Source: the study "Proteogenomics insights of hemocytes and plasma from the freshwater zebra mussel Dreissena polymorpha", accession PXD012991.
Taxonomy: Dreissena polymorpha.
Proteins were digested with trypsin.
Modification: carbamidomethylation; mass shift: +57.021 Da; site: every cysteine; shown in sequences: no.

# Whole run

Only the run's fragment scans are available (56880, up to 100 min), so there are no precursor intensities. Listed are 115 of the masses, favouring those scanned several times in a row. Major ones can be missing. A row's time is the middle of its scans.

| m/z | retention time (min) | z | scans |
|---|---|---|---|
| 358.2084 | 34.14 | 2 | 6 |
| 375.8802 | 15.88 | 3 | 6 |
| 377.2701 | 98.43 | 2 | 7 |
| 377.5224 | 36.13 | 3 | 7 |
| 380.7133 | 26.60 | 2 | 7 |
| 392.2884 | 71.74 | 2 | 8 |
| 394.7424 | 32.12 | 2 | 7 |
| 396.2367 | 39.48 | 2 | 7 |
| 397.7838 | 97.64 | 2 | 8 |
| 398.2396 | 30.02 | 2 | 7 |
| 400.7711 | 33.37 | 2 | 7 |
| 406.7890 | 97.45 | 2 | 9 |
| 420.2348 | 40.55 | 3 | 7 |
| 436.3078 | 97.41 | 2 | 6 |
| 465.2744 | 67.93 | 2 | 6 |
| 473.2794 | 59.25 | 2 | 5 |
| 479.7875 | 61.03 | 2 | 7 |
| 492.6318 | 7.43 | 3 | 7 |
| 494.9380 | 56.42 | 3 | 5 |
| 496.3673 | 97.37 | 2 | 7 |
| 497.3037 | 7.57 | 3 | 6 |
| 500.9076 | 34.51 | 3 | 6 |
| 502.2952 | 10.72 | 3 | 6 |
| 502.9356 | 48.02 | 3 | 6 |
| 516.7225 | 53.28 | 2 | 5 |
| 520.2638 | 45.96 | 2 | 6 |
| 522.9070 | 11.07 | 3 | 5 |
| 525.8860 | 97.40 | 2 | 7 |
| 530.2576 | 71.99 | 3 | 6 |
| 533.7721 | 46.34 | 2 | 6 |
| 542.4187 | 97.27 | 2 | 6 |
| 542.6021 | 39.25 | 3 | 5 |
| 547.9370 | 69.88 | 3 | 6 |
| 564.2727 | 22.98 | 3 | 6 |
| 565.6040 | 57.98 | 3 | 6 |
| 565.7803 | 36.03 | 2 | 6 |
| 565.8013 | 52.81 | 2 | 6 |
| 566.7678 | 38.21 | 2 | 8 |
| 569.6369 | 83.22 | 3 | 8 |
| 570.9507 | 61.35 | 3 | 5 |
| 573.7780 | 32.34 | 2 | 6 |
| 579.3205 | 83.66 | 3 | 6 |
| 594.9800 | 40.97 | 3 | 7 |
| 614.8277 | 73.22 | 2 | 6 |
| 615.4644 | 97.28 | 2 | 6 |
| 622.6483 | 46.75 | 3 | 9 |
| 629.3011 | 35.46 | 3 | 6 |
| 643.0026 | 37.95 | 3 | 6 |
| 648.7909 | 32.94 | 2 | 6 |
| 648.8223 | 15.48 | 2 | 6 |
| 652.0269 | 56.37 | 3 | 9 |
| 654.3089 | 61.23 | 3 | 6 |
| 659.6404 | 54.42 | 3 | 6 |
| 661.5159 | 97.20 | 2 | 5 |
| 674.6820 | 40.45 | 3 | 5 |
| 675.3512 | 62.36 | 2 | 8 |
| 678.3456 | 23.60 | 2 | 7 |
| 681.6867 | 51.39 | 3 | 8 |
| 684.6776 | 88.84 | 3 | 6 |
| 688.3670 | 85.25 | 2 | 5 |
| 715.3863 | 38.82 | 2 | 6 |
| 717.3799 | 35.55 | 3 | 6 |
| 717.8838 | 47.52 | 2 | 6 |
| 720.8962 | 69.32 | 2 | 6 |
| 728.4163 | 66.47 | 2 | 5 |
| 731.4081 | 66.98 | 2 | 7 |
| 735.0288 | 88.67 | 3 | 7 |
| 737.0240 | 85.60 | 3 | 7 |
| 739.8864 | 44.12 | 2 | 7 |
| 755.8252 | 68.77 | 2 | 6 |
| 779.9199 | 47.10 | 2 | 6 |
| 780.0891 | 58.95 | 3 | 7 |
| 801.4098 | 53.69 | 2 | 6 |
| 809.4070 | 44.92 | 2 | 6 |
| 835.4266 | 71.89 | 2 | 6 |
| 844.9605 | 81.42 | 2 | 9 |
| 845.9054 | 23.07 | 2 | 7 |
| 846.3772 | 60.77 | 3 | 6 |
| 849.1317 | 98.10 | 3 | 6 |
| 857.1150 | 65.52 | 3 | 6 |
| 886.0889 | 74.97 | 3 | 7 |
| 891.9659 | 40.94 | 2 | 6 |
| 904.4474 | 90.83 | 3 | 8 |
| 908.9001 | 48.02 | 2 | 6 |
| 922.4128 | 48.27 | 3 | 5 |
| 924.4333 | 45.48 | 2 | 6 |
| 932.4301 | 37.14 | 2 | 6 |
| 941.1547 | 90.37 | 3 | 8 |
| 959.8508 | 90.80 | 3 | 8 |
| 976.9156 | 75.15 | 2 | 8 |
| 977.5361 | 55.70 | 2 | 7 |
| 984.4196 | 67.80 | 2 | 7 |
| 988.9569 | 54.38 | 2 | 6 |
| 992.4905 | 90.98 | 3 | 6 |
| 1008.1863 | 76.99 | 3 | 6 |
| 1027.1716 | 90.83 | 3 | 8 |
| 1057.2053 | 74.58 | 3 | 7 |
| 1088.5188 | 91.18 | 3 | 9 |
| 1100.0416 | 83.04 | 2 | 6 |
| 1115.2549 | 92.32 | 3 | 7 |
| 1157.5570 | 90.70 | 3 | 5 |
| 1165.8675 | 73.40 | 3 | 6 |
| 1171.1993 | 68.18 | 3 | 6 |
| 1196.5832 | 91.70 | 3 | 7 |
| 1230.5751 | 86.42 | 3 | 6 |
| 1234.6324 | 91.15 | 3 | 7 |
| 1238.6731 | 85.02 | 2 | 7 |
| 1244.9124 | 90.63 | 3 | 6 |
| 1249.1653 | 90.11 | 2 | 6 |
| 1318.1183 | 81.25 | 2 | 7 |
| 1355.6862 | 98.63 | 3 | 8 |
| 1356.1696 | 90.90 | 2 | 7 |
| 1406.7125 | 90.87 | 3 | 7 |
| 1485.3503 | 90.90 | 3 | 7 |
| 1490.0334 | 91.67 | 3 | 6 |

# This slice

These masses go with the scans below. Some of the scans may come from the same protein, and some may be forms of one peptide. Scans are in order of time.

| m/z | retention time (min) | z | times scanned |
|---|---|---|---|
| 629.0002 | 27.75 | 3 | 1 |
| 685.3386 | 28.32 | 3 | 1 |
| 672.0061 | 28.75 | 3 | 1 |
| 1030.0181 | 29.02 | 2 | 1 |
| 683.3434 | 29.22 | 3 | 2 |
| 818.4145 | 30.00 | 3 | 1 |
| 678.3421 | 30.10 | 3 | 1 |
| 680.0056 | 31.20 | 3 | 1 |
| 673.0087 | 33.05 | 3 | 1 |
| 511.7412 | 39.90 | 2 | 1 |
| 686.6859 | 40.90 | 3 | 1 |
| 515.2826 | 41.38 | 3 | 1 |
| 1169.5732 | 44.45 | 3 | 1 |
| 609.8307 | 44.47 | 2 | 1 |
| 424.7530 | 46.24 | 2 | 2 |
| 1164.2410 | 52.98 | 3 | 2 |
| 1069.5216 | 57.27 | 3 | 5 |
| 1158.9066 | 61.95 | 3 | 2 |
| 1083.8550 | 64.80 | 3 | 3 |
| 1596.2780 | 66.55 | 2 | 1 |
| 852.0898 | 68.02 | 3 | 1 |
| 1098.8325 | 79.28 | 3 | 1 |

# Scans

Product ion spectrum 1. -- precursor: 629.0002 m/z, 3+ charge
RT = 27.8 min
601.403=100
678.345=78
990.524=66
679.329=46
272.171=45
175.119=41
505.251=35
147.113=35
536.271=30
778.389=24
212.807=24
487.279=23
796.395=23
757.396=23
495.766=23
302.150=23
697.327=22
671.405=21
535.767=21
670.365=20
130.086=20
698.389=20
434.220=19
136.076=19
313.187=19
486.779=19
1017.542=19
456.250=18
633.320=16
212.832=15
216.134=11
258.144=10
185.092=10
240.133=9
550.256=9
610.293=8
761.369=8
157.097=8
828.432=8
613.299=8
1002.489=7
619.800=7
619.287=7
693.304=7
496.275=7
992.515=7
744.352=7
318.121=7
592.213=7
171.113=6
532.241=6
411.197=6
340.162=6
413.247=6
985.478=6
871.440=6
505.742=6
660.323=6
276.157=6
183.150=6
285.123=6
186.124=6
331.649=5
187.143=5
Labelled peaks: 678.345 (y6) | 990.524 (y9) | 147.113 (y1) | 778.389 (b8-H2O) | 796.395 (b8) | 495.766 (y9 2+) | 697.327 (b7) | 130.086 (y1-NH3) | 434.220 (y4) | 313.187 (internal PSK) | 258.144 (y2-H2O) | 992.515 (b10) | 532.241 (internal PFSAE) | 411.197 (b4) | 340.162 (b7-H2O 2+) | 276.157 (y2)
Candidate sequences: {"ATHTQGTVVPSKPFSAEK": "almost certain, 99%"}
From: Annexin (DPMN_098065, A0A9D4R6A9)

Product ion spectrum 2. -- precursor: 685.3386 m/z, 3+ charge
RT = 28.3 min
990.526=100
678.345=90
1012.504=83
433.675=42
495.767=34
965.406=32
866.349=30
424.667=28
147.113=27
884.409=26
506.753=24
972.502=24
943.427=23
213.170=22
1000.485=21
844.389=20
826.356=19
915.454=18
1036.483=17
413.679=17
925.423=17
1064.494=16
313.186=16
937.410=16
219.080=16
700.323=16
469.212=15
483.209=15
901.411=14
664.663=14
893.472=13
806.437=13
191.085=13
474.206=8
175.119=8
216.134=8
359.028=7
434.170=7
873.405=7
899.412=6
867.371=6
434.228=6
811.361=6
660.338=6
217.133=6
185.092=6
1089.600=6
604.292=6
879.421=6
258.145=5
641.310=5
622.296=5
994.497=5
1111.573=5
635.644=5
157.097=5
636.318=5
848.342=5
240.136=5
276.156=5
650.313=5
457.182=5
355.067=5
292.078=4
Labelled peaks: nothing assigned
Candidate sequences: none found

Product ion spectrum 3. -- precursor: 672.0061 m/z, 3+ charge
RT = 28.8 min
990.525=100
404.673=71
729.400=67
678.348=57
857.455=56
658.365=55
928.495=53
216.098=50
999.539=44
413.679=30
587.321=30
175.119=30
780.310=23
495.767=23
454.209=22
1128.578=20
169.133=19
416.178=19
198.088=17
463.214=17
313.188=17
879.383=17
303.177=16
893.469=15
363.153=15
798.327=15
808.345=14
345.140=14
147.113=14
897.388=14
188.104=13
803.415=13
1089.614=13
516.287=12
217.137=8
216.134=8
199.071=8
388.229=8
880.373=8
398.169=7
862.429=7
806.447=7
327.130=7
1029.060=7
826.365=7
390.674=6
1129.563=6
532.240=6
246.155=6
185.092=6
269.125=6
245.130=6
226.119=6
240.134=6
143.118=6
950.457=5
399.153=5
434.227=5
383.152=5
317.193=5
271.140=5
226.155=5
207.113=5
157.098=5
Labelled peaks: 990.525 (y9) | 404.673 (b8-H2O 2+) | 729.400 (y14-NH3 2+) | 678.348 (y6) | 413.679 (b8 2+) | 495.767 (y9 2+) | 454.209 (b9-H2O 2+) | 463.214 (b9 2+) | 313.188 (internal PSK) | 893.469 (y8) | 363.153 (b7 2+) | 808.345 (b8-H2O) | 147.113 (y1) | 1089.614 (y10) | 806.447 (y7) | 826.365 (b8) | 532.240 (internal PFSAE) | 269.125 (internal T(-h2o)QG) | 434.227 (y4)
Candidate sequences: {"M(ox)ATHT(-h2o)QGTVVPSKPFSAEK": "less likely, 35%", "M(ox)AT(-h2o)HTQGTVVPSKPFSAEK": "less likely, 30%", "M(ox)ATHTQGT(-h2o)VVPSKPFSAEK": "less likely, 20%", "anything else": "less likely, 15%"}
From: Annexin (DPMN_098065, A0A9D4R6A9)

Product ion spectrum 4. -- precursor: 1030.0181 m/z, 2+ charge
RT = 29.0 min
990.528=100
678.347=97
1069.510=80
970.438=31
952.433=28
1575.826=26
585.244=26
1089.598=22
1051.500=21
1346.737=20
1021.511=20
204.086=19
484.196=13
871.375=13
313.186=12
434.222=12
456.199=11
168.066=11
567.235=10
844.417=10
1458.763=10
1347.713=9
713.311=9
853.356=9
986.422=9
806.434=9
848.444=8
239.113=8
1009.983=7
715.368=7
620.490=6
Relative to scan 1, the neutral mass is about 174.04 Da heavier. Shared peaks include that scan's y4, y6 and y9. Moved by the same mass: that scan's b4 to 585.244 (b5 here), b7 to 871.375 (b8 here), b8 to 970.438 (b9 here).
Labelled peaks: 990.528 (y9) | 678.347 (y6) | 1069.510 (b10) | 970.438 (b9) | 952.433 (b9-H2O) | 1575.826 (y15) | 585.244 (b5) | 1089.598 (y10) | 1051.500 (b10-H2O) | 1346.737 (y13) | 1021.511 (p-NH3 2+) | 484.196 (b4) | 871.375 (b8) | 313.186 (internal PSK) | 434.222 (y4) | 456.199 (a4) | 567.235 (b5-H2O) | 713.311 (b6) | 853.356 (b8-H2O) | 806.434 (y7) | 848.444 (y16-NH3 2+) | 239.113 (internal TH)
Candidate sequences: {"(carb)-MATHTQGTVVPSKPFSAEK": "highly likely, 85%", "anything else": "less likely, 15%"}
From: Annexin (DPMN_098065, A0A9D4R6A9)

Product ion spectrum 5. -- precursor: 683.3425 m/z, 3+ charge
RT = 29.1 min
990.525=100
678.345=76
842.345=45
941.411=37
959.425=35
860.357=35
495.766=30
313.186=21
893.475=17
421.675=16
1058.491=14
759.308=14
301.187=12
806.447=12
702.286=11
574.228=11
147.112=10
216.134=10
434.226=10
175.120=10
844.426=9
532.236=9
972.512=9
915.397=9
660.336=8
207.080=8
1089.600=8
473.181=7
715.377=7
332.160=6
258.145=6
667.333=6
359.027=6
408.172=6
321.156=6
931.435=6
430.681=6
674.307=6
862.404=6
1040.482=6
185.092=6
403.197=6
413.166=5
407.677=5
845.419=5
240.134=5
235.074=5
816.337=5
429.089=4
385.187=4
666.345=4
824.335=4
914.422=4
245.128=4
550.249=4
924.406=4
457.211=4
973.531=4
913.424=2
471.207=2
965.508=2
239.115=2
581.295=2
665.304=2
Against scan 4, this peptide measures about 11.02 Da lighter. Shared peaks include that scan's y4, y6, y7, y9 and y10. Moved by the same mass: that scan's b4 to 473.181, b5 to 574.228, b6 to 702.286, b8 to 860.357, b9 to 959.425.
Labelled peaks: 990.525 (y9) | 678.345 (y6) | 842.345 (b8-H2O) | 941.411 (b9-H2O) | 959.425 (b9) | 860.357 (b8) | 495.766 (y9 2+) | 313.186 (internal PSK) | 893.475 (y8) | 421.675 (b8-H2O 2+) | 1058.491 (b10) | 759.308 (b7) | 806.447 (y7) | 702.286 (b6) | 574.228 (b5) | 147.112 (y1) | 216.134 (internal SK) | 434.226 (y4) | 532.236 (internal PFSAE) | 972.512 (y9-H2O) | 660.336 (y6-H2O) | 207.080 (a2) | 1089.600 (y10) | 473.181 (b4) | 332.160 (internal PFS) | 258.145 (y2-H2O) | 931.435 (a9) | 430.681 (b8 2+) | 1040.482 (b10-H2O) | 185.092 (internal PS) | 403.197 (internal PFSA) | 235.074 (b2) | 245.128 (internal PF) | 471.207 (b9-H2O 2+) | 239.115 (internal TH) | 581.295 (y5)
Candidate sequences: {"M(diox)ATHTQGTVVPSKPFSAEK": "highly likely, 85%", "anything else": "less likely, 15%"}
From: Annexin (DPMN_098065, A0A9D4R6A9)

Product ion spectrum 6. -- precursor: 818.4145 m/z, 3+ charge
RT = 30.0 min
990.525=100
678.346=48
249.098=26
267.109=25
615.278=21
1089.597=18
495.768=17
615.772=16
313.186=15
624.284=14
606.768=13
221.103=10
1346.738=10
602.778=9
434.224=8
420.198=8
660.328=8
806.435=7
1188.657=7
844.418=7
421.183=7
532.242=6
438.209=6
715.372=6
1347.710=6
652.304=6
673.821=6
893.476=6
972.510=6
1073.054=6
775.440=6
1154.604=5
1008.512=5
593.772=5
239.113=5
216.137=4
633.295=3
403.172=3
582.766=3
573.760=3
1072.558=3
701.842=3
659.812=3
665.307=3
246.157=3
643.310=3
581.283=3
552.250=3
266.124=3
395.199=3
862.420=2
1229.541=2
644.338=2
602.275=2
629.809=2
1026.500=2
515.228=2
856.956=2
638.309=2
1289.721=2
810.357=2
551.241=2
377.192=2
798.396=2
Against scan 4, this peptide measures about 394.20 Da heavier. Recurring here: scan 4's y4, y6, y7, y9, y10 and y13.
Labelled peaks: 990.525 (y9) | 678.346 (y6) | 249.098 (b2-H2O) | 267.109 (b2) | 1089.597 (y10) | 495.768 (y9 2+) | 313.186 (internal PSK) | 624.284 (b11-H2O 2+) | 1346.738 (y13) | 434.224 (y4) | 420.198 (b3-H2O) | 660.328 (y6-H2O) | 806.435 (y7) | 1188.657 (y11) | 421.183 (b3-NH3) | 532.242 (internal PFSAE) | 438.209 (b3) | 673.821 (b12-H2O 2+) | 893.476 (y8) | 972.510 (y9-H2O) | 1008.512 (y19 2+) | 239.113 (a2) | 216.137 (internal SK) | 633.295 (b11 2+) | 582.766 (b10 2+) | 573.760 (b10-H2O 2+) | 1072.558 (y10-NH3) | 581.283 (y5) | 644.338 (internal PSKPFS) | 856.956 (y16 2+) | 1289.721 (y12) | 551.241 (b4-H2O)
Candidate sequences: {"EHK(carb)MATHTQGTVVPSKPFSAEK": "highly likely, 90%"}
From: Annexin (DPMN_098065, A0A9D4R6A9)

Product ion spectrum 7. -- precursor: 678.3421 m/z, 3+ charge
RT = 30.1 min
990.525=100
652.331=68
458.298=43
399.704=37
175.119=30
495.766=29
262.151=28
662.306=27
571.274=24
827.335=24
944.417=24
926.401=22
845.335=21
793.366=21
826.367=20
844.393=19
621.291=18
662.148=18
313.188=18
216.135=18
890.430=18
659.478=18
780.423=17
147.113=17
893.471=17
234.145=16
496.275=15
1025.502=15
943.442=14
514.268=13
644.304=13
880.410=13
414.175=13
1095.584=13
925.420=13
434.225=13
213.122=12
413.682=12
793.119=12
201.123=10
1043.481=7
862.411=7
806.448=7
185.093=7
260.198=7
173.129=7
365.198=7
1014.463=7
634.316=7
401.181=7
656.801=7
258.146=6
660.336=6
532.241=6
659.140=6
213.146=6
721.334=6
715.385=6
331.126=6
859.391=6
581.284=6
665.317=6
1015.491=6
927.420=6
Against scan 5, the neutral mass is about 15.00 Da lighter. Shared peaks include that scan's y1, y4, y5, y7, y8, y9 and y9 2+. Moved by the same mass: scan 5's b9 to 944.417, b10 to 1043.481.
Labelled peaks: 990.525 (y9) | 495.766 (y9 2+) | 827.335 (b8-H2O) | 944.417 (b9) | 926.401 (b9-H2O) | 845.335 (b8) | 313.188 (internal PSK) | 147.113 (y1) | 893.471 (y8) | 880.410 (b9-CH4SO) | 414.175 (b8-H2O 2+) | 434.225 (y4) | 1043.481 (b10) | 806.448 (y7) | 258.146 (y2-H2O) | 660.336 (y6-H2O) | 532.241 (internal PFSAE) | 581.284 (y5) | 1015.491 (a10)
Candidate sequences: {"M(ox)ATHTQ(deam)GTVVPSKPFSAEK": "more likely than not, 80%", "anything else": "less likely, 20%"}
From: Annexin (DPMN_098065, A0A9D4R6A9), if the peptide is right

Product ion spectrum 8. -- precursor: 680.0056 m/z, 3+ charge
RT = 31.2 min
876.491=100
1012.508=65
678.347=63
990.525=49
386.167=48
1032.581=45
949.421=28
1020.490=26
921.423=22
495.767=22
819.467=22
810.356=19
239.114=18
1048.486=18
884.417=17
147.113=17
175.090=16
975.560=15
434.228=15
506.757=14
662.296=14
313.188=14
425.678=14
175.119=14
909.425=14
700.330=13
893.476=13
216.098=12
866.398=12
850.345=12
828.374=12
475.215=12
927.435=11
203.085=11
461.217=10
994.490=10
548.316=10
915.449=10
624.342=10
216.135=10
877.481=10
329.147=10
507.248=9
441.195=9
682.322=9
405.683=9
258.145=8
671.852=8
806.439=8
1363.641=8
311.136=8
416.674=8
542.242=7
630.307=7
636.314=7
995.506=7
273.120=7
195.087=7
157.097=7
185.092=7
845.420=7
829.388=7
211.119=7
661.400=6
Labelled peaks: nothing assigned
Candidate sequences: no peptide assigned

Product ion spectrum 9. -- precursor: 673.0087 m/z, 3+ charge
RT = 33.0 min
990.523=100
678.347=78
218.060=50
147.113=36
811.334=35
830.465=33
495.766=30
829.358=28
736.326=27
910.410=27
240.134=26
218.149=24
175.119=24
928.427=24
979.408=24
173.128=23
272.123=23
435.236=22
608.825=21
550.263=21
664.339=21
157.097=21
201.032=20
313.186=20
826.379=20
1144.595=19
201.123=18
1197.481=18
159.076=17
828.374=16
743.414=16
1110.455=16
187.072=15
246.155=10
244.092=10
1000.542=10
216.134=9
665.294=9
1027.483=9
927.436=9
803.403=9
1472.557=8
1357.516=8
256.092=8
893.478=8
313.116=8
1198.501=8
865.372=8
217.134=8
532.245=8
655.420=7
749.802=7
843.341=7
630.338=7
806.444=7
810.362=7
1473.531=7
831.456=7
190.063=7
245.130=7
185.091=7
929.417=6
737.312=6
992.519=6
Relative to scan 5, this peptide measures about 31.00 Da lighter. Recurring here: that scan's y1, y6, y7, y8, y9 and y9 2+. Moved by the same mass: scan 5's b8 to 829.358, b9 to 928.427, b10 to 1027.483.
Labelled peaks: 990.523 (y9) | 678.347 (y6) | 147.113 (y1) | 811.334 (b8-H2O) | 495.766 (y9 2+) | 829.358 (b8) | 910.410 (b9-H2O) | 928.427 (b9) | 313.186 (internal PSK) | 1027.483 (b10) | 927.436 (b18-NH3 2+) | 893.478 (y8) | 532.245 (internal PFSAE) | 806.444 (y7)
Candidate sequences: {"MATHTQ(deam)GTVVPSKPFSAEK": "more likely than not, 75%", "anything else": "less likely, 25%"}
From: Annexin (DPMN_098065, A0A9D4R6A9), if the peptide is right

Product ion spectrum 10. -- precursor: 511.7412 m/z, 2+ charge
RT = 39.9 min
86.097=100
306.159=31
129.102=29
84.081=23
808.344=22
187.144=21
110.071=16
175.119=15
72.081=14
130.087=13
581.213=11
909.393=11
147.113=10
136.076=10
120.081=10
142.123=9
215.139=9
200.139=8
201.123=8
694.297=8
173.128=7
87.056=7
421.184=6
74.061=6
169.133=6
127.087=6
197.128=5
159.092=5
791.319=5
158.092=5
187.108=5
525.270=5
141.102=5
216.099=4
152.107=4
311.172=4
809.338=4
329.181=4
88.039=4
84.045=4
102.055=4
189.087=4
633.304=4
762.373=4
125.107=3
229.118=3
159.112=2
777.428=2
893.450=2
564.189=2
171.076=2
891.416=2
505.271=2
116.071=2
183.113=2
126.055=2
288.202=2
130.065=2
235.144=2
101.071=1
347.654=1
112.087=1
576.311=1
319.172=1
Labelled peaks: 86.097 (immonium L/I) | 306.159 (y2) | 808.344 (y6) | 187.144 (a2) | 175.119 (y1) | 581.213 (y4) | 909.393 (y7) | 215.139 (b2) | 694.297 (y5) | 87.056 (immonium N) | 421.184 (y3) | 74.061 (immonium T) | 197.128 (b2-H2O) | 791.319 (y6-NH3) | 158.092 (y1-NH3) | 216.099 (internal TN) | 311.172 (b3-H2O) | 329.181 (b3) | 88.039 (immonium D) | 564.189 (y4-NH3) | 347.654 (y5 2+) | 112.087 (immonium R-NH3)
Candidate sequences: {"LTNLCDMR": "almost certain, 99%"}
From: VWFA domain-containing protein (DPMN_101876, A0A9D4LI89)

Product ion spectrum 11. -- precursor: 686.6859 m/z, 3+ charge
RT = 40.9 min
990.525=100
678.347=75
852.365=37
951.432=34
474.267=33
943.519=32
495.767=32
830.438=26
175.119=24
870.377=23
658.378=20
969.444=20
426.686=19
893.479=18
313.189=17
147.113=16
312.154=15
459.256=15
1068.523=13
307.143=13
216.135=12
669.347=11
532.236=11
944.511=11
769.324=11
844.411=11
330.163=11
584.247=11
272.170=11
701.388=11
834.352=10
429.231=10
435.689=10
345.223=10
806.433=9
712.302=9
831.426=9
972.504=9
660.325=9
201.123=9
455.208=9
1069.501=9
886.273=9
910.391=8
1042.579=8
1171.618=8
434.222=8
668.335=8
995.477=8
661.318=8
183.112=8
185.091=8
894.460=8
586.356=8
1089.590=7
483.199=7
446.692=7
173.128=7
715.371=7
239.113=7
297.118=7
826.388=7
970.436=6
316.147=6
Relative to scan 4, the neutral mass is about 0.99 Da lighter. The peaks in common include that scan's y4, y6, y7, y9 and y10. Moved by the same mass: that scan's b4 to 483.199, b5 to 584.247, b8 to 870.377, b9 to 969.444, b10 to 1068.523.
Labelled peaks: 990.525 (y9) | 678.347 (y6) | 852.365 (b8-H2O) | 951.432 (b9-H2O) | 495.767 (y9 2+) | 870.377 (b8) | 969.444 (b9) | 426.686 (b8-H2O 2+) | 893.479 (y8) | 313.189 (internal PSK) | 147.113 (y1) | 1068.523 (b10) | 216.135 (internal SK) | 532.236 (internal PFSAE) | 769.324 (b7) | 330.163 (y3-NH3) | 584.247 (b5) | 435.689 (b8 2+) | 806.433 (y7) | 712.302 (b6) | 972.504 (y9-H2O) | 660.325 (y6-H2O) | 201.123 (internal TV) | 455.208 (a4) | 1171.618 (y11-NH3) | 434.222 (y4) | 661.318 (y6-NH3) | 183.112 (internal TV-H2O) | 185.091 (internal PS) | 1089.590 (y10) | 483.199 (b4) | 173.128 (internal TV-CO) | 239.113 (internal TH)
Candidate sequences: {"(ac)-MATHTQGTVVPSKPFSAEK": "almost certain, 99%"}
From: Annexin (DPMN_098065, A0A9D4R6A9)

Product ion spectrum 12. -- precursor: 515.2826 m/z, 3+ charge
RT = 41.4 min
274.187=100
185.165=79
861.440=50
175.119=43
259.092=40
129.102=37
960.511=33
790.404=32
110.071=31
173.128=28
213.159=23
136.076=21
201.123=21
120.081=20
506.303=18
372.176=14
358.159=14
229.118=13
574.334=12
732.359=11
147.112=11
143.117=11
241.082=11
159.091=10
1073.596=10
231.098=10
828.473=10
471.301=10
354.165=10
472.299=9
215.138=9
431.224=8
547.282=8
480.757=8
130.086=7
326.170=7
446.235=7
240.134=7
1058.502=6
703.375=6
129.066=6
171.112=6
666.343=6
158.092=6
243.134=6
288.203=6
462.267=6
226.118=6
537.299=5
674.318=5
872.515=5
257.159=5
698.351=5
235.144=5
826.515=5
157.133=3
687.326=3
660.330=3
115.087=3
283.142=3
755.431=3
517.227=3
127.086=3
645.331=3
Labelled peaks: 274.187 (y2) | 185.165 (a2) | 861.440 (y8) | 175.119 (y1) | 259.092 (internal EE) | 960.511 (y9) | 790.404 (y7) | 213.159 (b2) | 201.123 (internal VE-CO) | 372.176 (internal EEI) | 358.159 (internal VEE) | 229.118 (internal VE) | 574.334 (y5) | 143.117 (internal VA-CO) | 241.082 (internal EE-H2O) | 1073.596 (y10) | 231.098 (internal EE-CO) | 354.165 (internal EEI-H2O) | 215.138 (internal EI-CO) | 431.224 (y8 2+) | 480.757 (y9 2+) | 446.235 (y4) | 703.375 (y6) | 171.112 (internal VA) | 666.343 (y12 2+) | 158.092 (y1-NH3) | 243.134 (internal EI) | 537.299 (y10 2+) | 257.159 (y2-NH3)
Candidate sequences: {"IVEEIVASEKGDVR": "almost certain, 99%"}
From: VWFA domain-containing protein (DPMN_101876, A0A9D4LI89)

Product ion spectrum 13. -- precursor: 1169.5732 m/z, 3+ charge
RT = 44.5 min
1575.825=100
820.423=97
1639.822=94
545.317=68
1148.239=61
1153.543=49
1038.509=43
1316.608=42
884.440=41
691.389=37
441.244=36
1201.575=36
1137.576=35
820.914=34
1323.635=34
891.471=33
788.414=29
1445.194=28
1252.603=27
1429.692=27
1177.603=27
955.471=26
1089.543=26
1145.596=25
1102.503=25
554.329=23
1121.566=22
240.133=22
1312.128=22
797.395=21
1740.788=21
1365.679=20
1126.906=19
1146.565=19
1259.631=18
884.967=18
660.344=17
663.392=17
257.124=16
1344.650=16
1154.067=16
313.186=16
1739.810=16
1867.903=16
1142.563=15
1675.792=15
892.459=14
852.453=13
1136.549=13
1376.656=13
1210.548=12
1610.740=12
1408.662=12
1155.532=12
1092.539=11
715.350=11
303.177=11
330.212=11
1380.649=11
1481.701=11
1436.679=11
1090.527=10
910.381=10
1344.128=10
Labelled peaks: 1575.825 (y14-CH4SO) | 820.423 (b7) | 1639.822 (y14) | 545.317 (y4) | 1148.239 (p-CH4SO 3+) | 1153.543 (b10) | 1038.509 (b9) | 1316.608 (y11) | 884.440 (y7) | 691.389 (b6) | 441.244 (b4) | 1201.575 (y10) | 1137.576 (y10-CH4SO) | 1323.635 (b12) | 891.471 (b8) | 1252.603 (y11-CH4SO) | 1429.692 (y12) | 1177.603 (y21 2+) | 955.471 (y8) | 1145.596 (y21-CH4SO 2+) | 1102.503 (y9) | 554.329 (b5) | 1312.128 (b24 2+) | 797.395 (y6) | 1365.679 (y12-CH4SO) | 1259.631 (b12-CH4SO) | 660.344 (y5) | 663.392 (a6) | 257.124 (internal QQ) | 313.186 (b3) | 1739.810 (b16) | 1867.903 (b17) | 1675.792 (b16-CH4SO) | 1376.656 (y25-CH4SO 2+) | 1210.548 (b11) | 1610.740 (b15) | 1408.662 (y25 2+) | 1092.539 (y19 2+) | 715.350 (y12 2+) | 303.177 (y2) | 1380.649 (b13) | 1481.701 (b14) | 1344.128 (y24 2+)
Candidate sequences: {"LAQQLHEAM(ox)DGLGTEEKPIIDVM(ox)ASHDNKQR": "almost certain, 99%"}
From: Annexin (DPMN_098065, A0A9D4R6A9)

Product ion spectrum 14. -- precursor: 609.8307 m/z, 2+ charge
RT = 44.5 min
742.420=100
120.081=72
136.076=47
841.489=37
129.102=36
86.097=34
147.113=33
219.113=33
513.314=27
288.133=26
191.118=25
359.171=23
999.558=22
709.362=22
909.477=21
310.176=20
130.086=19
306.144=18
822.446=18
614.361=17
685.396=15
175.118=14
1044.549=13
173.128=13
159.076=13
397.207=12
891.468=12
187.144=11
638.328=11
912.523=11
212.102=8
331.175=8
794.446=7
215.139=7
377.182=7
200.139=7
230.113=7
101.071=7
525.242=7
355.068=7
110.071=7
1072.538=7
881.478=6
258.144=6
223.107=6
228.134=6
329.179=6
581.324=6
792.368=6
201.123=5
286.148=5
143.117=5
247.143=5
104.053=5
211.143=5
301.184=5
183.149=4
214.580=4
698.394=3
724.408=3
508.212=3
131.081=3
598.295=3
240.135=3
Labelled peaks: 136.076 (immonium Y) | 129.102 (y1-H2O) | 86.097 (immonium L/I) | 147.113 (y1) | 709.362 (b6) | 909.477 (b8) | 310.176 (y2) | 130.086 (y1-NH3) | 822.446 (b7) | 1044.549 (a9) | 397.207 (y3) | 891.468 (b8-H2O) | 638.328 (b5) | 794.446 (a7) | 101.071 (immonium Q) | 525.242 (b4) | 1072.538 (b9) | 881.478 (a8) | 581.324 (y5) | 508.212 (b4-NH3)
Candidate sequences: {"(pyro)-QRQEIALSYK": "almost certain, 99%"}
From: Annexin (DPMN_098065, A0A9D4R6A9)
Further peaks fit a co-eluting peptide: FASAVGATPIAGR [z=2] - 175.118 (y1) | 219.113 (b2) | 306.144 (b3) | 377.182 (b4) | 513.314 (y5) | 614.361 (y6) | 685.396 (y7) | 742.420 (y8) | 841.489 (y9) | 912.523 (y10) | 999.558 (y11)

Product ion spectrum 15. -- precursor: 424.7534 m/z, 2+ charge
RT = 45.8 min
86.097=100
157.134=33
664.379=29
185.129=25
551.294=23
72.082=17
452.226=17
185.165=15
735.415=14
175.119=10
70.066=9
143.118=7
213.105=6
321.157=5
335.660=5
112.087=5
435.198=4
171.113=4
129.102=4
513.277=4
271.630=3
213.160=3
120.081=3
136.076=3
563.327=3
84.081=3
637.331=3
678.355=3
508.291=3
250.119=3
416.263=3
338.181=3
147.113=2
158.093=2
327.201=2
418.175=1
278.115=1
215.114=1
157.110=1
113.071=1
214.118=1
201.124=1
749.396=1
Labelled peaks: 86.097 (immonium L/I) | 157.134 (a2) | 664.379 (y5) | 185.129 (b2) | 551.294 (y4) | 72.082 (immonium V) | 452.226 (y3) | 185.165 (internal LV-CO) | 735.415 (y6) | 175.119 (y1) | 321.157 (y2-NH3) | 112.087 (immonium R-NH3) | 435.198 (y3-NH3) | 213.160 (internal LV) | 136.076 (immonium Y) | 250.119 (internal NY-CO) | 338.181 (y2) | 158.093 (y1-NH3) | 327.201 (internal LVN) | 278.115 (internal NY) | 157.110 (y1-H2O) | 214.118 (internal VN)
Candidate sequences: {"LALVNYR": "almost certain, 99%"}
From: VWFA domain-containing protein (DPMN_101876, A0A9D4LI89)

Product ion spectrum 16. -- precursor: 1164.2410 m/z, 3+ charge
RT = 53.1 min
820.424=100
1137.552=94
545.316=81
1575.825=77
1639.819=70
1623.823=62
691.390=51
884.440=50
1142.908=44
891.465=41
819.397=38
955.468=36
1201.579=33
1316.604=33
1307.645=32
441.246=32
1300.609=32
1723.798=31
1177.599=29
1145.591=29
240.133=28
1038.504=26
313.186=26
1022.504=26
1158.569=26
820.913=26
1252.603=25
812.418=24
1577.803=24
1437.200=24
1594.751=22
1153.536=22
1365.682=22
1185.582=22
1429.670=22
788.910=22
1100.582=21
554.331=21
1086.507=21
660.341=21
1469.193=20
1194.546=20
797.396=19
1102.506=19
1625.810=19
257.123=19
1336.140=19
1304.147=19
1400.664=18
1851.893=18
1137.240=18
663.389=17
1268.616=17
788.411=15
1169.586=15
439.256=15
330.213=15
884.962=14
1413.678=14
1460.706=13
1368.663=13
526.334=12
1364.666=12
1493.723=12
Against scan 13, the neutral mass is about 16.00 Da lighter. Shared peaks include scan 13's y7, y8, y9, y10, y11, y12, y14 and y21 2+. Shifted by that mass: scan 13's b9 to 1022.504, b10 to 1137.552, b11 to 1194.546, b12 to 1307.645, b13 to 1364.666.
Labelled peaks: 820.424 (b7) | 1137.552 (b10) | 545.316 (y4) | 1575.825 (y14-CH4SO) | 1639.819 (y14) | 691.390 (b6) | 884.440 (y7) | 1142.908 (p-CH4SO 3+) | 891.465 (b8) | 955.468 (y8) | 1201.579 (y10) | 1316.604 (y11) | 1307.645 (b12) | 441.246 (b4) | 1300.609 (y23 2+) | 1723.798 (b16) | 1177.599 (y21 2+) | 1145.591 (b21 2+) | 1038.504 (y9-CH4SO) | 313.186 (b3) | 1022.504 (b9) | 1158.569 (p-NH3 3+) | 1252.603 (y11-CH4SO) | 1437.200 (y26-CH4SO 2+) | 1594.751 (b15) | 1365.682 (y12-CH4SO) | 1429.670 (y12) | 554.331 (b5) | 660.341 (y5) | 1469.193 (y26 2+) | 1194.546 (b11) | 797.396 (y6) | 1102.506 (y9) | 257.123 (internal QQ) | 1336.140 (y24 2+) | 1304.147 (b24 2+) | 1400.664 (y25 2+) | 1851.893 (b17) | 663.389 (a6) | 1268.616 (b23 2+) | 439.256 (internal PIID) | 1460.706 (y26-NH3 2+) | 1368.663 (y25-CH4SO 2+) | 526.334 (a5) | 1364.666 (b13)
Candidate sequences: {"LAQQLHEAMDGLGTEEKPIIDVM(ox)ASHDNKQR": "almost certain, 99%"}
From: Annexin (DPMN_098065, A0A9D4R6A9)

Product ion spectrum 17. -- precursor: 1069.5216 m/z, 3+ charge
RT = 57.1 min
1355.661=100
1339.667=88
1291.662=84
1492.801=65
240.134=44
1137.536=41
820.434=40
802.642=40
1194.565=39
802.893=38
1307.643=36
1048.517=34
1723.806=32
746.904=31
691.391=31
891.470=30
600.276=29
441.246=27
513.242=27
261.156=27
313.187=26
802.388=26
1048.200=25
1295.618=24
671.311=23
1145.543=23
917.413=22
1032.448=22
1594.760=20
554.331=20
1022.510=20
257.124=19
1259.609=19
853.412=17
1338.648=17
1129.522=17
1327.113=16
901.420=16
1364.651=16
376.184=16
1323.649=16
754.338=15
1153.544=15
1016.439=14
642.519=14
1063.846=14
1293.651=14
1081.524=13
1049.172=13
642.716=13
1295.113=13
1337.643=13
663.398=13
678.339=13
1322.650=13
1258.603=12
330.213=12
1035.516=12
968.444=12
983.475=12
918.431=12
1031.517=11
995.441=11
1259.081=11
Compared with scan 16, the neutral mass is about 284.16 Da lighter. The peaks in common include that scan's b8, b9, b10, b11, b12, b13, b15 and b16. Shifted by that mass: scan 16's y4 to 261.156 (y2 here), y5 to 376.184 (y3 here), y6 to 513.242 (y4 here), y7 to 600.276 (y5 here), y8 to 671.311 (y6 here).
Labelled peaks: 1355.661 (y12) | 1291.662 (y12-CH4SO) | 1137.536 (b10) | 820.434 (b7) | 1194.565 (b11) | 1307.643 (b12) | 1723.806 (b16) | 691.391 (b6) | 891.470 (b8) | 600.276 (y5) | 441.246 (b4) | 513.242 (y4) | 261.156 (y2) | 313.187 (b3) | 1295.618 (b24-NH3 2+) | 671.311 (y6) | 1145.543 (y10) | 917.413 (y8) | 1032.448 (y9) | 1594.760 (b15) | 554.331 (b5) | 1022.510 (b9) | 257.124 (y4 2+) | 1259.609 (b23-H2O 2+) | 853.412 (y8-CH4SO) | 1338.648 (y12-NH3) | 1327.113 (y24 2+) | 1364.651 (b13) | 376.184 (y3) | 1063.846 (p-NH3 3+) | 1081.524 (y10-CH4SO) | 1295.113 (y24-CH4SO 2+) | 1337.643 (y12-H2O) | 663.398 (a6) | 678.339 (y12 2+) | 1258.603 (y11) | 1035.516 (y19 2+) | 968.444 (y9-CH4SO) | 1031.517 (b19 2+)
Candidate sequences: {"LAQQLHEAMDGLGTEEKPIIDVM(ox)ASHDNK": "almost certain, 99%"}
From: Annexin (DPMN_098065, A0A9D4R6A9)

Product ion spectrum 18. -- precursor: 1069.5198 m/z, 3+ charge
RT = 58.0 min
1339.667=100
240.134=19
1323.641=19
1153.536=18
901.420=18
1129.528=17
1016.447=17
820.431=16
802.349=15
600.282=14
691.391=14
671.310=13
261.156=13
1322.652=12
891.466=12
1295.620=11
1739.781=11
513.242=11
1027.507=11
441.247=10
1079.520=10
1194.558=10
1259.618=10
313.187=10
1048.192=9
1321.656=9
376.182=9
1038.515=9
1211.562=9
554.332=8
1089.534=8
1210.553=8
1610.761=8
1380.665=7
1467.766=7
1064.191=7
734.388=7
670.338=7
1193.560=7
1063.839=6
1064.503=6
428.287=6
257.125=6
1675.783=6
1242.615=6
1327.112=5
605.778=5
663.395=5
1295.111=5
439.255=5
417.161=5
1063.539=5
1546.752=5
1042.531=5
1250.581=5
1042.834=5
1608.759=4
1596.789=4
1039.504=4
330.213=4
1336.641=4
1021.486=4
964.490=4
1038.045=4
Same precursor as scan 17. A modification may sit on another residue here, which would move the fragments between the two sites. Recurring here: that scan's b8, y2, y3, y4, y4 2+, y5, y6 and y24 2+.
Labelled peaks: 1339.667 (y12) | 1323.641 (b12) | 1153.536 (b10) | 901.420 (y8) | 1129.528 (y10) | 1016.447 (y9) | 820.431 (b7) | 802.349 (y7) | 600.282 (y5) | 691.391 (b6) | 671.310 (y6) | 261.156 (y2) | 1322.652 (y12-NH3) | 891.466 (b8) | 1295.620 (b24-NH3 2+) | 1739.781 (b16) | 513.242 (y4) | 1027.507 (y19 2+) | 441.247 (b4) | 1259.618 (b23-H2O 2+) | 313.187 (b3) | 1048.192 (p-CH4SO 3+) | 1321.656 (y12-H2O) | 376.182 (y3) | 1038.515 (b9) | 1211.562 (b11 iso1) | 554.332 (b5) | 1089.534 (b10-CH4SO) | 1210.553 (b11) | 1610.761 (b15) | 1380.665 (b13) | 1467.766 (y13) | 734.388 (y13 2+) | 670.338 (y12 2+) | 1063.839 (p-NH3 3+) | 257.125 (y4 2+) | 1675.783 (b16-CH4SO) | 1242.615 (y11) | 1327.112 (y24 2+) | 605.778 (b11 2+) | 663.395 (a6) | 1295.111 (y24-CH4SO 2+) | 439.255 (internal PIID) | 417.161 (internal GTEE) | 1546.752 (b15-CH4SO) | 1596.789 (y14) | 1039.504 (b19 2+) | 1021.486 (b9-NH3)
Candidate sequences: {"LAQQLHEAM(ox)DGLGTEEKPIIDVMASHDNK": "almost certain, 99%"}
From: Annexin (DPMN_098065, A0A9D4R6A9)

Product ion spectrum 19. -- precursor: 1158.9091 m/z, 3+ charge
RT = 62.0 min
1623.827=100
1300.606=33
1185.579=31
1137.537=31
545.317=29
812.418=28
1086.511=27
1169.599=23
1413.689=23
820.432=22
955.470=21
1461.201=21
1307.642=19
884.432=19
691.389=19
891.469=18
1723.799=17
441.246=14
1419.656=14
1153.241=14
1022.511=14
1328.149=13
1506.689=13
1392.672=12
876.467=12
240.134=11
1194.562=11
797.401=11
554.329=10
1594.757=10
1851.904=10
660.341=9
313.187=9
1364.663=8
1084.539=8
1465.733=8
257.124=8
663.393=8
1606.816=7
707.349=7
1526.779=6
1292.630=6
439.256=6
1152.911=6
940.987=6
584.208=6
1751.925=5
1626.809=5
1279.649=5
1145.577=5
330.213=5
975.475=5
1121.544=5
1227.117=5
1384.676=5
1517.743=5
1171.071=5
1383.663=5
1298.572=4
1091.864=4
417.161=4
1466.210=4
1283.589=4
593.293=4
Relative to scan 16, this peptide measures about 16.00 Da lighter. Recurring here: scan 16's b16, b17, b21 2+, y4, y5, y6, y7 and y8. Shifted by that mass: scan 16's y9 to 1086.511, y10 to 1185.579, y11 to 1300.606, y12 to 1413.689, y14 to 1623.827.
Labelled peaks: 1623.827 (y14) | 1300.606 (y11) | 1185.579 (y10) | 1137.537 (b10) | 545.317 (y4) | 812.418 (y14 2+) | 1086.511 (y9) | 1169.599 (y21 2+) | 1413.689 (y12) | 820.432 (b7) | 955.470 (y8) | 1461.201 (y26 2+) | 1307.642 (b12) | 884.432 (y7) | 691.389 (b6) | 891.469 (b8) | 1723.799 (b16) | 441.246 (b4) | 1153.241 (p-NH3 3+) | 1022.511 (b9) | 1328.149 (y24 2+) | 1392.672 (y25 2+) | 876.467 (y15 2+) | 1194.562 (b11) | 797.401 (y6) | 554.329 (b5) | 1594.757 (b15) | 1851.904 (b17) | 660.341 (y5) | 313.187 (b3) | 1364.663 (b13) | 1084.539 (y19 2+) | 257.124 (internal QQ) | 663.393 (a6) | 1606.816 (y14-NH3) | 707.349 (y12 2+) | 1526.779 (y13) | 1292.630 (y23 2+) | 439.256 (internal PIID) | 1152.911 (p-H2O 3+) | 940.987 (y16 2+) | 1751.925 (y15) | 1279.649 (a12) | 1145.577 (b21 2+) | 1227.117 (y22 2+) | 1517.743 (y27 2+) | 1383.663 (y25-H2O 2+) | 417.161 (internal GTEE) | 1283.589 (y11-NH3) | 593.293 (y10 2+)
Candidate sequences: {"LAQQLHEAMDGLGTEEKPIIDVMASHDNKQR": "almost certain, 99%"}
From: Annexin (DPMN_098065, A0A9D4R6A9)

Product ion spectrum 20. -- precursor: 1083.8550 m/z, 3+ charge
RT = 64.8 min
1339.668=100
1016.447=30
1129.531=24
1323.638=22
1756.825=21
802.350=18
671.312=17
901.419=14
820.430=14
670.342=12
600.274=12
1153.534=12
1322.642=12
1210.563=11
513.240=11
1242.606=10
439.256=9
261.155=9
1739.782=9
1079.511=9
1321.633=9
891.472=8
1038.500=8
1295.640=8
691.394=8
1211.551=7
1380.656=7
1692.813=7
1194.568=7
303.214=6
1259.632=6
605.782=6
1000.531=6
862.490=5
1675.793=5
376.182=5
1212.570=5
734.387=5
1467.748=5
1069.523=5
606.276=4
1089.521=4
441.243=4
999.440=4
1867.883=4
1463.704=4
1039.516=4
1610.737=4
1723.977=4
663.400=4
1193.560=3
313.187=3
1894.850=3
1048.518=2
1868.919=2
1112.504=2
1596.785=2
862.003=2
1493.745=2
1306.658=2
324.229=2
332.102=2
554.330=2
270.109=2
Labelled peaks: nothing assigned
Candidate sequences: unassigned

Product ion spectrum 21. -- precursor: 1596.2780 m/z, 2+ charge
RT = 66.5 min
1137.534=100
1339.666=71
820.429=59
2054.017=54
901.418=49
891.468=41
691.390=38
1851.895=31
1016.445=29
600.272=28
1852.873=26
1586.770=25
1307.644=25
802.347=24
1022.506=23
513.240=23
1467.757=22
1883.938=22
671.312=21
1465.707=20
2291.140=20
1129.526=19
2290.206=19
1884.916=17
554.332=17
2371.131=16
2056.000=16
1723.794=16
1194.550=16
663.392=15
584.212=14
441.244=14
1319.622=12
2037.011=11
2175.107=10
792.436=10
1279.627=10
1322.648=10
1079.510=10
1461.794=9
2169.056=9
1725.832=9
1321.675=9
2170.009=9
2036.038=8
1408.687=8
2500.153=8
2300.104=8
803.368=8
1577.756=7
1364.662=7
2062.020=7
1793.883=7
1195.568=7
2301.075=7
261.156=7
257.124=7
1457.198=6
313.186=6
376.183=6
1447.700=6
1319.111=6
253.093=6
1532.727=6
Labelled peaks: 1137.534 (b10) | 1339.666 (y12) | 820.429 (b7) | 2054.017 (y19) | 901.418 (y8) | 891.468 (b8) | 691.390 (b6) | 1851.895 (b17) | 1016.445 (y9) | 600.272 (y5) | 1586.770 (p-H2O 2+) | 1307.644 (b12) | 802.347 (y7) | 1022.506 (b9) | 513.240 (y4) | 1467.757 (y13) | 1883.938 (y17) | 671.312 (y6) | 1465.707 (b14) | 1129.526 (y10) | 554.332 (b5) | 2371.131 (y22) | 1723.794 (b16) | 1194.550 (b11) | 663.392 (a6) | 441.244 (b4) | 1319.622 (y24 2+ iso1) | 2037.011 (y19-NH3) | 2175.107 (b20) | 792.436 (a7) | 1322.648 (y12-NH3) | 2169.056 (y20) | 1725.832 (y15) | 2500.153 (y23) | 2300.104 (y21) | 1364.662 (b13) | 2062.020 (b19) | 261.156 (y2) | 257.124 (internal QQ) | 1457.198 (b27-NH3 2+) | 313.186 (b3) | 376.183 (y3) | 1447.700 (b14-H2O) | 1319.111 (y24 2+) | 253.093 (internal HD)
Candidate sequences: {"LAQQLHEAMDGLGTEEKPIIDVMASHDNK via the M+1 peak": "almost certain, 99%"}
From: Annexin (DPMN_098065, A0A9D4R6A9)

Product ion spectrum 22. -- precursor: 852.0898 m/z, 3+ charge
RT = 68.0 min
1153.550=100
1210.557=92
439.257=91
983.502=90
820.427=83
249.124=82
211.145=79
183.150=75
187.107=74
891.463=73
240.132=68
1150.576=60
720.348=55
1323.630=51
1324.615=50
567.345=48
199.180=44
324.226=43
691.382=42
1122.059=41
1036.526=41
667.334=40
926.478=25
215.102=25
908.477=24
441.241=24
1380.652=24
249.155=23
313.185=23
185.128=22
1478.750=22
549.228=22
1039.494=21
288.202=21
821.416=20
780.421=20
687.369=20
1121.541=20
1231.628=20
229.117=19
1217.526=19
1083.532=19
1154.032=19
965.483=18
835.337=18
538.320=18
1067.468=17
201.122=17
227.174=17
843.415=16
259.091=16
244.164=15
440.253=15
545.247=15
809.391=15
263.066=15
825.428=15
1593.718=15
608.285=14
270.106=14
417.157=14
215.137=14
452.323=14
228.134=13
Relative to scan 18, the neutral mass is about 652.29 Da lighter. Shared peaks include that scan's b6, b7, b8, b10, b11, b12, b13 and b19 2+. Shifted by that mass: scan 18's y8 to 249.124 (y2 here), y12 to 687.369 (y6 here).
Labelled peaks: 1153.550 (b10) | 1210.557 (b11) | 820.427 (b7) | 249.124 (y2) | 891.463 (b8) | 1323.630 (b12) | 324.226 (internal PII) | 691.382 (b6) | 441.241 (b4) | 1380.652 (b13) | 313.185 (b3) | 185.128 (b2) | 1039.494 (b19 2+) | 687.369 (y6) | 1121.541 (y20 2+) | 1231.628 (y11) | 538.320 (internal PIIDV) | 1593.718 (b15-NH3) | 417.157 (internal GTEE) | 452.323 (internal KPII) | 228.134 (internal GLG)
Candidate sequences: {"LAQQLHEAM(ox)DGLGTEEKPIIDVM": "almost certain, 99%"}
From: Annexin (DPMN_098065, A0A9D4R6A9)

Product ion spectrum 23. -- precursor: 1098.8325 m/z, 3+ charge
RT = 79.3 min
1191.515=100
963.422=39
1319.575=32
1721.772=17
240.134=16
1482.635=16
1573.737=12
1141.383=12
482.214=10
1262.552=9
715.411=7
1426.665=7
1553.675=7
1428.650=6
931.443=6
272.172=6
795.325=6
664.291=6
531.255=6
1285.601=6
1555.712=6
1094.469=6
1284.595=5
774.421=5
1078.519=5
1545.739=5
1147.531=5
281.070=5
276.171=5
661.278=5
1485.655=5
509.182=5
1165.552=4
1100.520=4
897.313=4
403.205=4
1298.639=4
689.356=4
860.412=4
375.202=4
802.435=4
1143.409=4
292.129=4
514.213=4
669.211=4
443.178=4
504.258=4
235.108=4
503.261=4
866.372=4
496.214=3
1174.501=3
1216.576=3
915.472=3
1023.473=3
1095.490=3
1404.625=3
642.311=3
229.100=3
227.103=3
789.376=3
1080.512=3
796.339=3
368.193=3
Labelled peaks: 1191.515 (y10) | 963.422 (y8) | 1319.575 (y12) | 1721.772 (y16) | 240.134 (internal PAA) | 1482.635 (y13) | 1573.737 (b15) | 482.214 (y8 2+) | 1262.552 (y11) | 1426.665 (b14) | 1553.675 (y14) | 272.172 (y2) | 795.325 (y6) | 664.291 (y5) | 531.255 (b10-NH3 2+) | 1555.712 (b15-H2O) | 1094.469 (y9) | 1078.519 (b10) | 1545.739 (a15) | 276.171 (internal FK) | 661.278 (internal PSEEAF) | 1165.552 (b11) | 860.412 (b8) | 292.129 (internal SFG) | 514.213 (internal PSEEA) | 443.178 (internal PSEE) | 504.258 (y4) | 235.108 (internal FS) | 866.372 (y7) | 229.100 (internal PM)
Candidate sequences: {"AAFKPSEEAFSFGGFPAAYGAPMPAMCTMPR": "almost certain, 99%"}
From: VWFA domain-containing protein (DPMN_101876, A0A9D4LI89)

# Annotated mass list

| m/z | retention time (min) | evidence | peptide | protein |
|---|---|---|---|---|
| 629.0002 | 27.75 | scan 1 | ATHTQGTVVPSKPFSAEK | Annexin (A0A9D4R6A9) |
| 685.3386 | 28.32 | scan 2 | unknown | - |
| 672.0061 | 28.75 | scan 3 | M(ox)ATHT(-h2o)QGTVVPSKPFSAEK (site uncertain) | Annexin (A0A9D4R6A9) |
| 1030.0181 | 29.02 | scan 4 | (carb)-MATHTQGTVVPSKPFSAEK | Annexin (A0A9D4R6A9) |
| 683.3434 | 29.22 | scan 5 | M(diox)ATHTQGTVVPSKPFSAEK | Annexin (A0A9D4R6A9) |
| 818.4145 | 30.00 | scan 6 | EHK(carb)MATHTQGTVVPSKPFSAEK | Annexin (A0A9D4R6A9) |
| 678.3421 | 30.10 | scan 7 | M(ox)ATHTQ(deam)GTVVPSKPFSAEK (uncertain) | Annexin (A0A9D4R6A9), if the peptide is right |
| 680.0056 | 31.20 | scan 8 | unknown | - |
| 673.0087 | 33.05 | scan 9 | MATHTQ(deam)GTVVPSKPFSAEK (uncertain) | Annexin (A0A9D4R6A9), if the peptide is right |
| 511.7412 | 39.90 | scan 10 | LTNLCDMR | VWFA domain-containing protein (A0A9D4LI89) |
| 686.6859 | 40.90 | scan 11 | (ac)-MATHTQGTVVPSKPFSAEK | Annexin (A0A9D4R6A9) |
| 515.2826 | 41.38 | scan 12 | IVEEIVASEKGDVR | VWFA domain-containing protein (A0A9D4LI89) |
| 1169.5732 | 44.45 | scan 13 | LAQQLHEAM(ox)DGLGTEEKPIIDVM(ox)ASHDNKQR | Annexin (A0A9D4R6A9) |
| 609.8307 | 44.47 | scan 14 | (pyro)-QRQEIALSYK | Annexin (A0A9D4R6A9) |
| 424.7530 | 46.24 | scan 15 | LALVNYR | VWFA domain-containing protein (A0A9D4LI89) |
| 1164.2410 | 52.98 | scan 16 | LAQQLHEAMDGLGTEEKPIIDVM(ox)ASHDNKQR | Annexin (A0A9D4R6A9) |
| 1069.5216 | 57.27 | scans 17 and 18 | LAQQLHEAM(ox)DGLGTEEKPIIDVMASHDNK | Annexin (A0A9D4R6A9) |
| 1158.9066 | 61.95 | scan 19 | LAQQLHEAMDGLGTEEKPIIDVMASHDNKQR | Annexin (A0A9D4R6A9) |
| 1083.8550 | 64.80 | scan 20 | unknown | - |
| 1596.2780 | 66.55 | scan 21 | LAQQLHEAMDGLGTEEKPIIDVMASHDNK via the M+1 peak | Annexin (A0A9D4R6A9) |
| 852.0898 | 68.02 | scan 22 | LAQQLHEAM(ox)DGLGTEEKPIIDVM | Annexin (A0A9D4R6A9) |
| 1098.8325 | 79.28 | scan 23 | AAFKPSEEAFSFGGFPAAYGAPMPAMCTMPR | VWFA domain-containing protein (A0A9D4LI89) |

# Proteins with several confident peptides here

- Scans 1, 3, 4, 5, 6, 11, 13, 14, 16, 17, 18, 19, 21 and 22: 7 peptides of Annexin (DPMN_098065, A0A9D4R6A9). These scans cover residues 7-67 of its 328 residues. Scans 7 and 9 may belong here too.
- Scans 10, 12, 15 and 23: 4 peptides of VWFA domain-containing protein (DPMN_101876, A0A9D4LI89). These scans cover residues 49-69 and 289-327 of its 407 residues.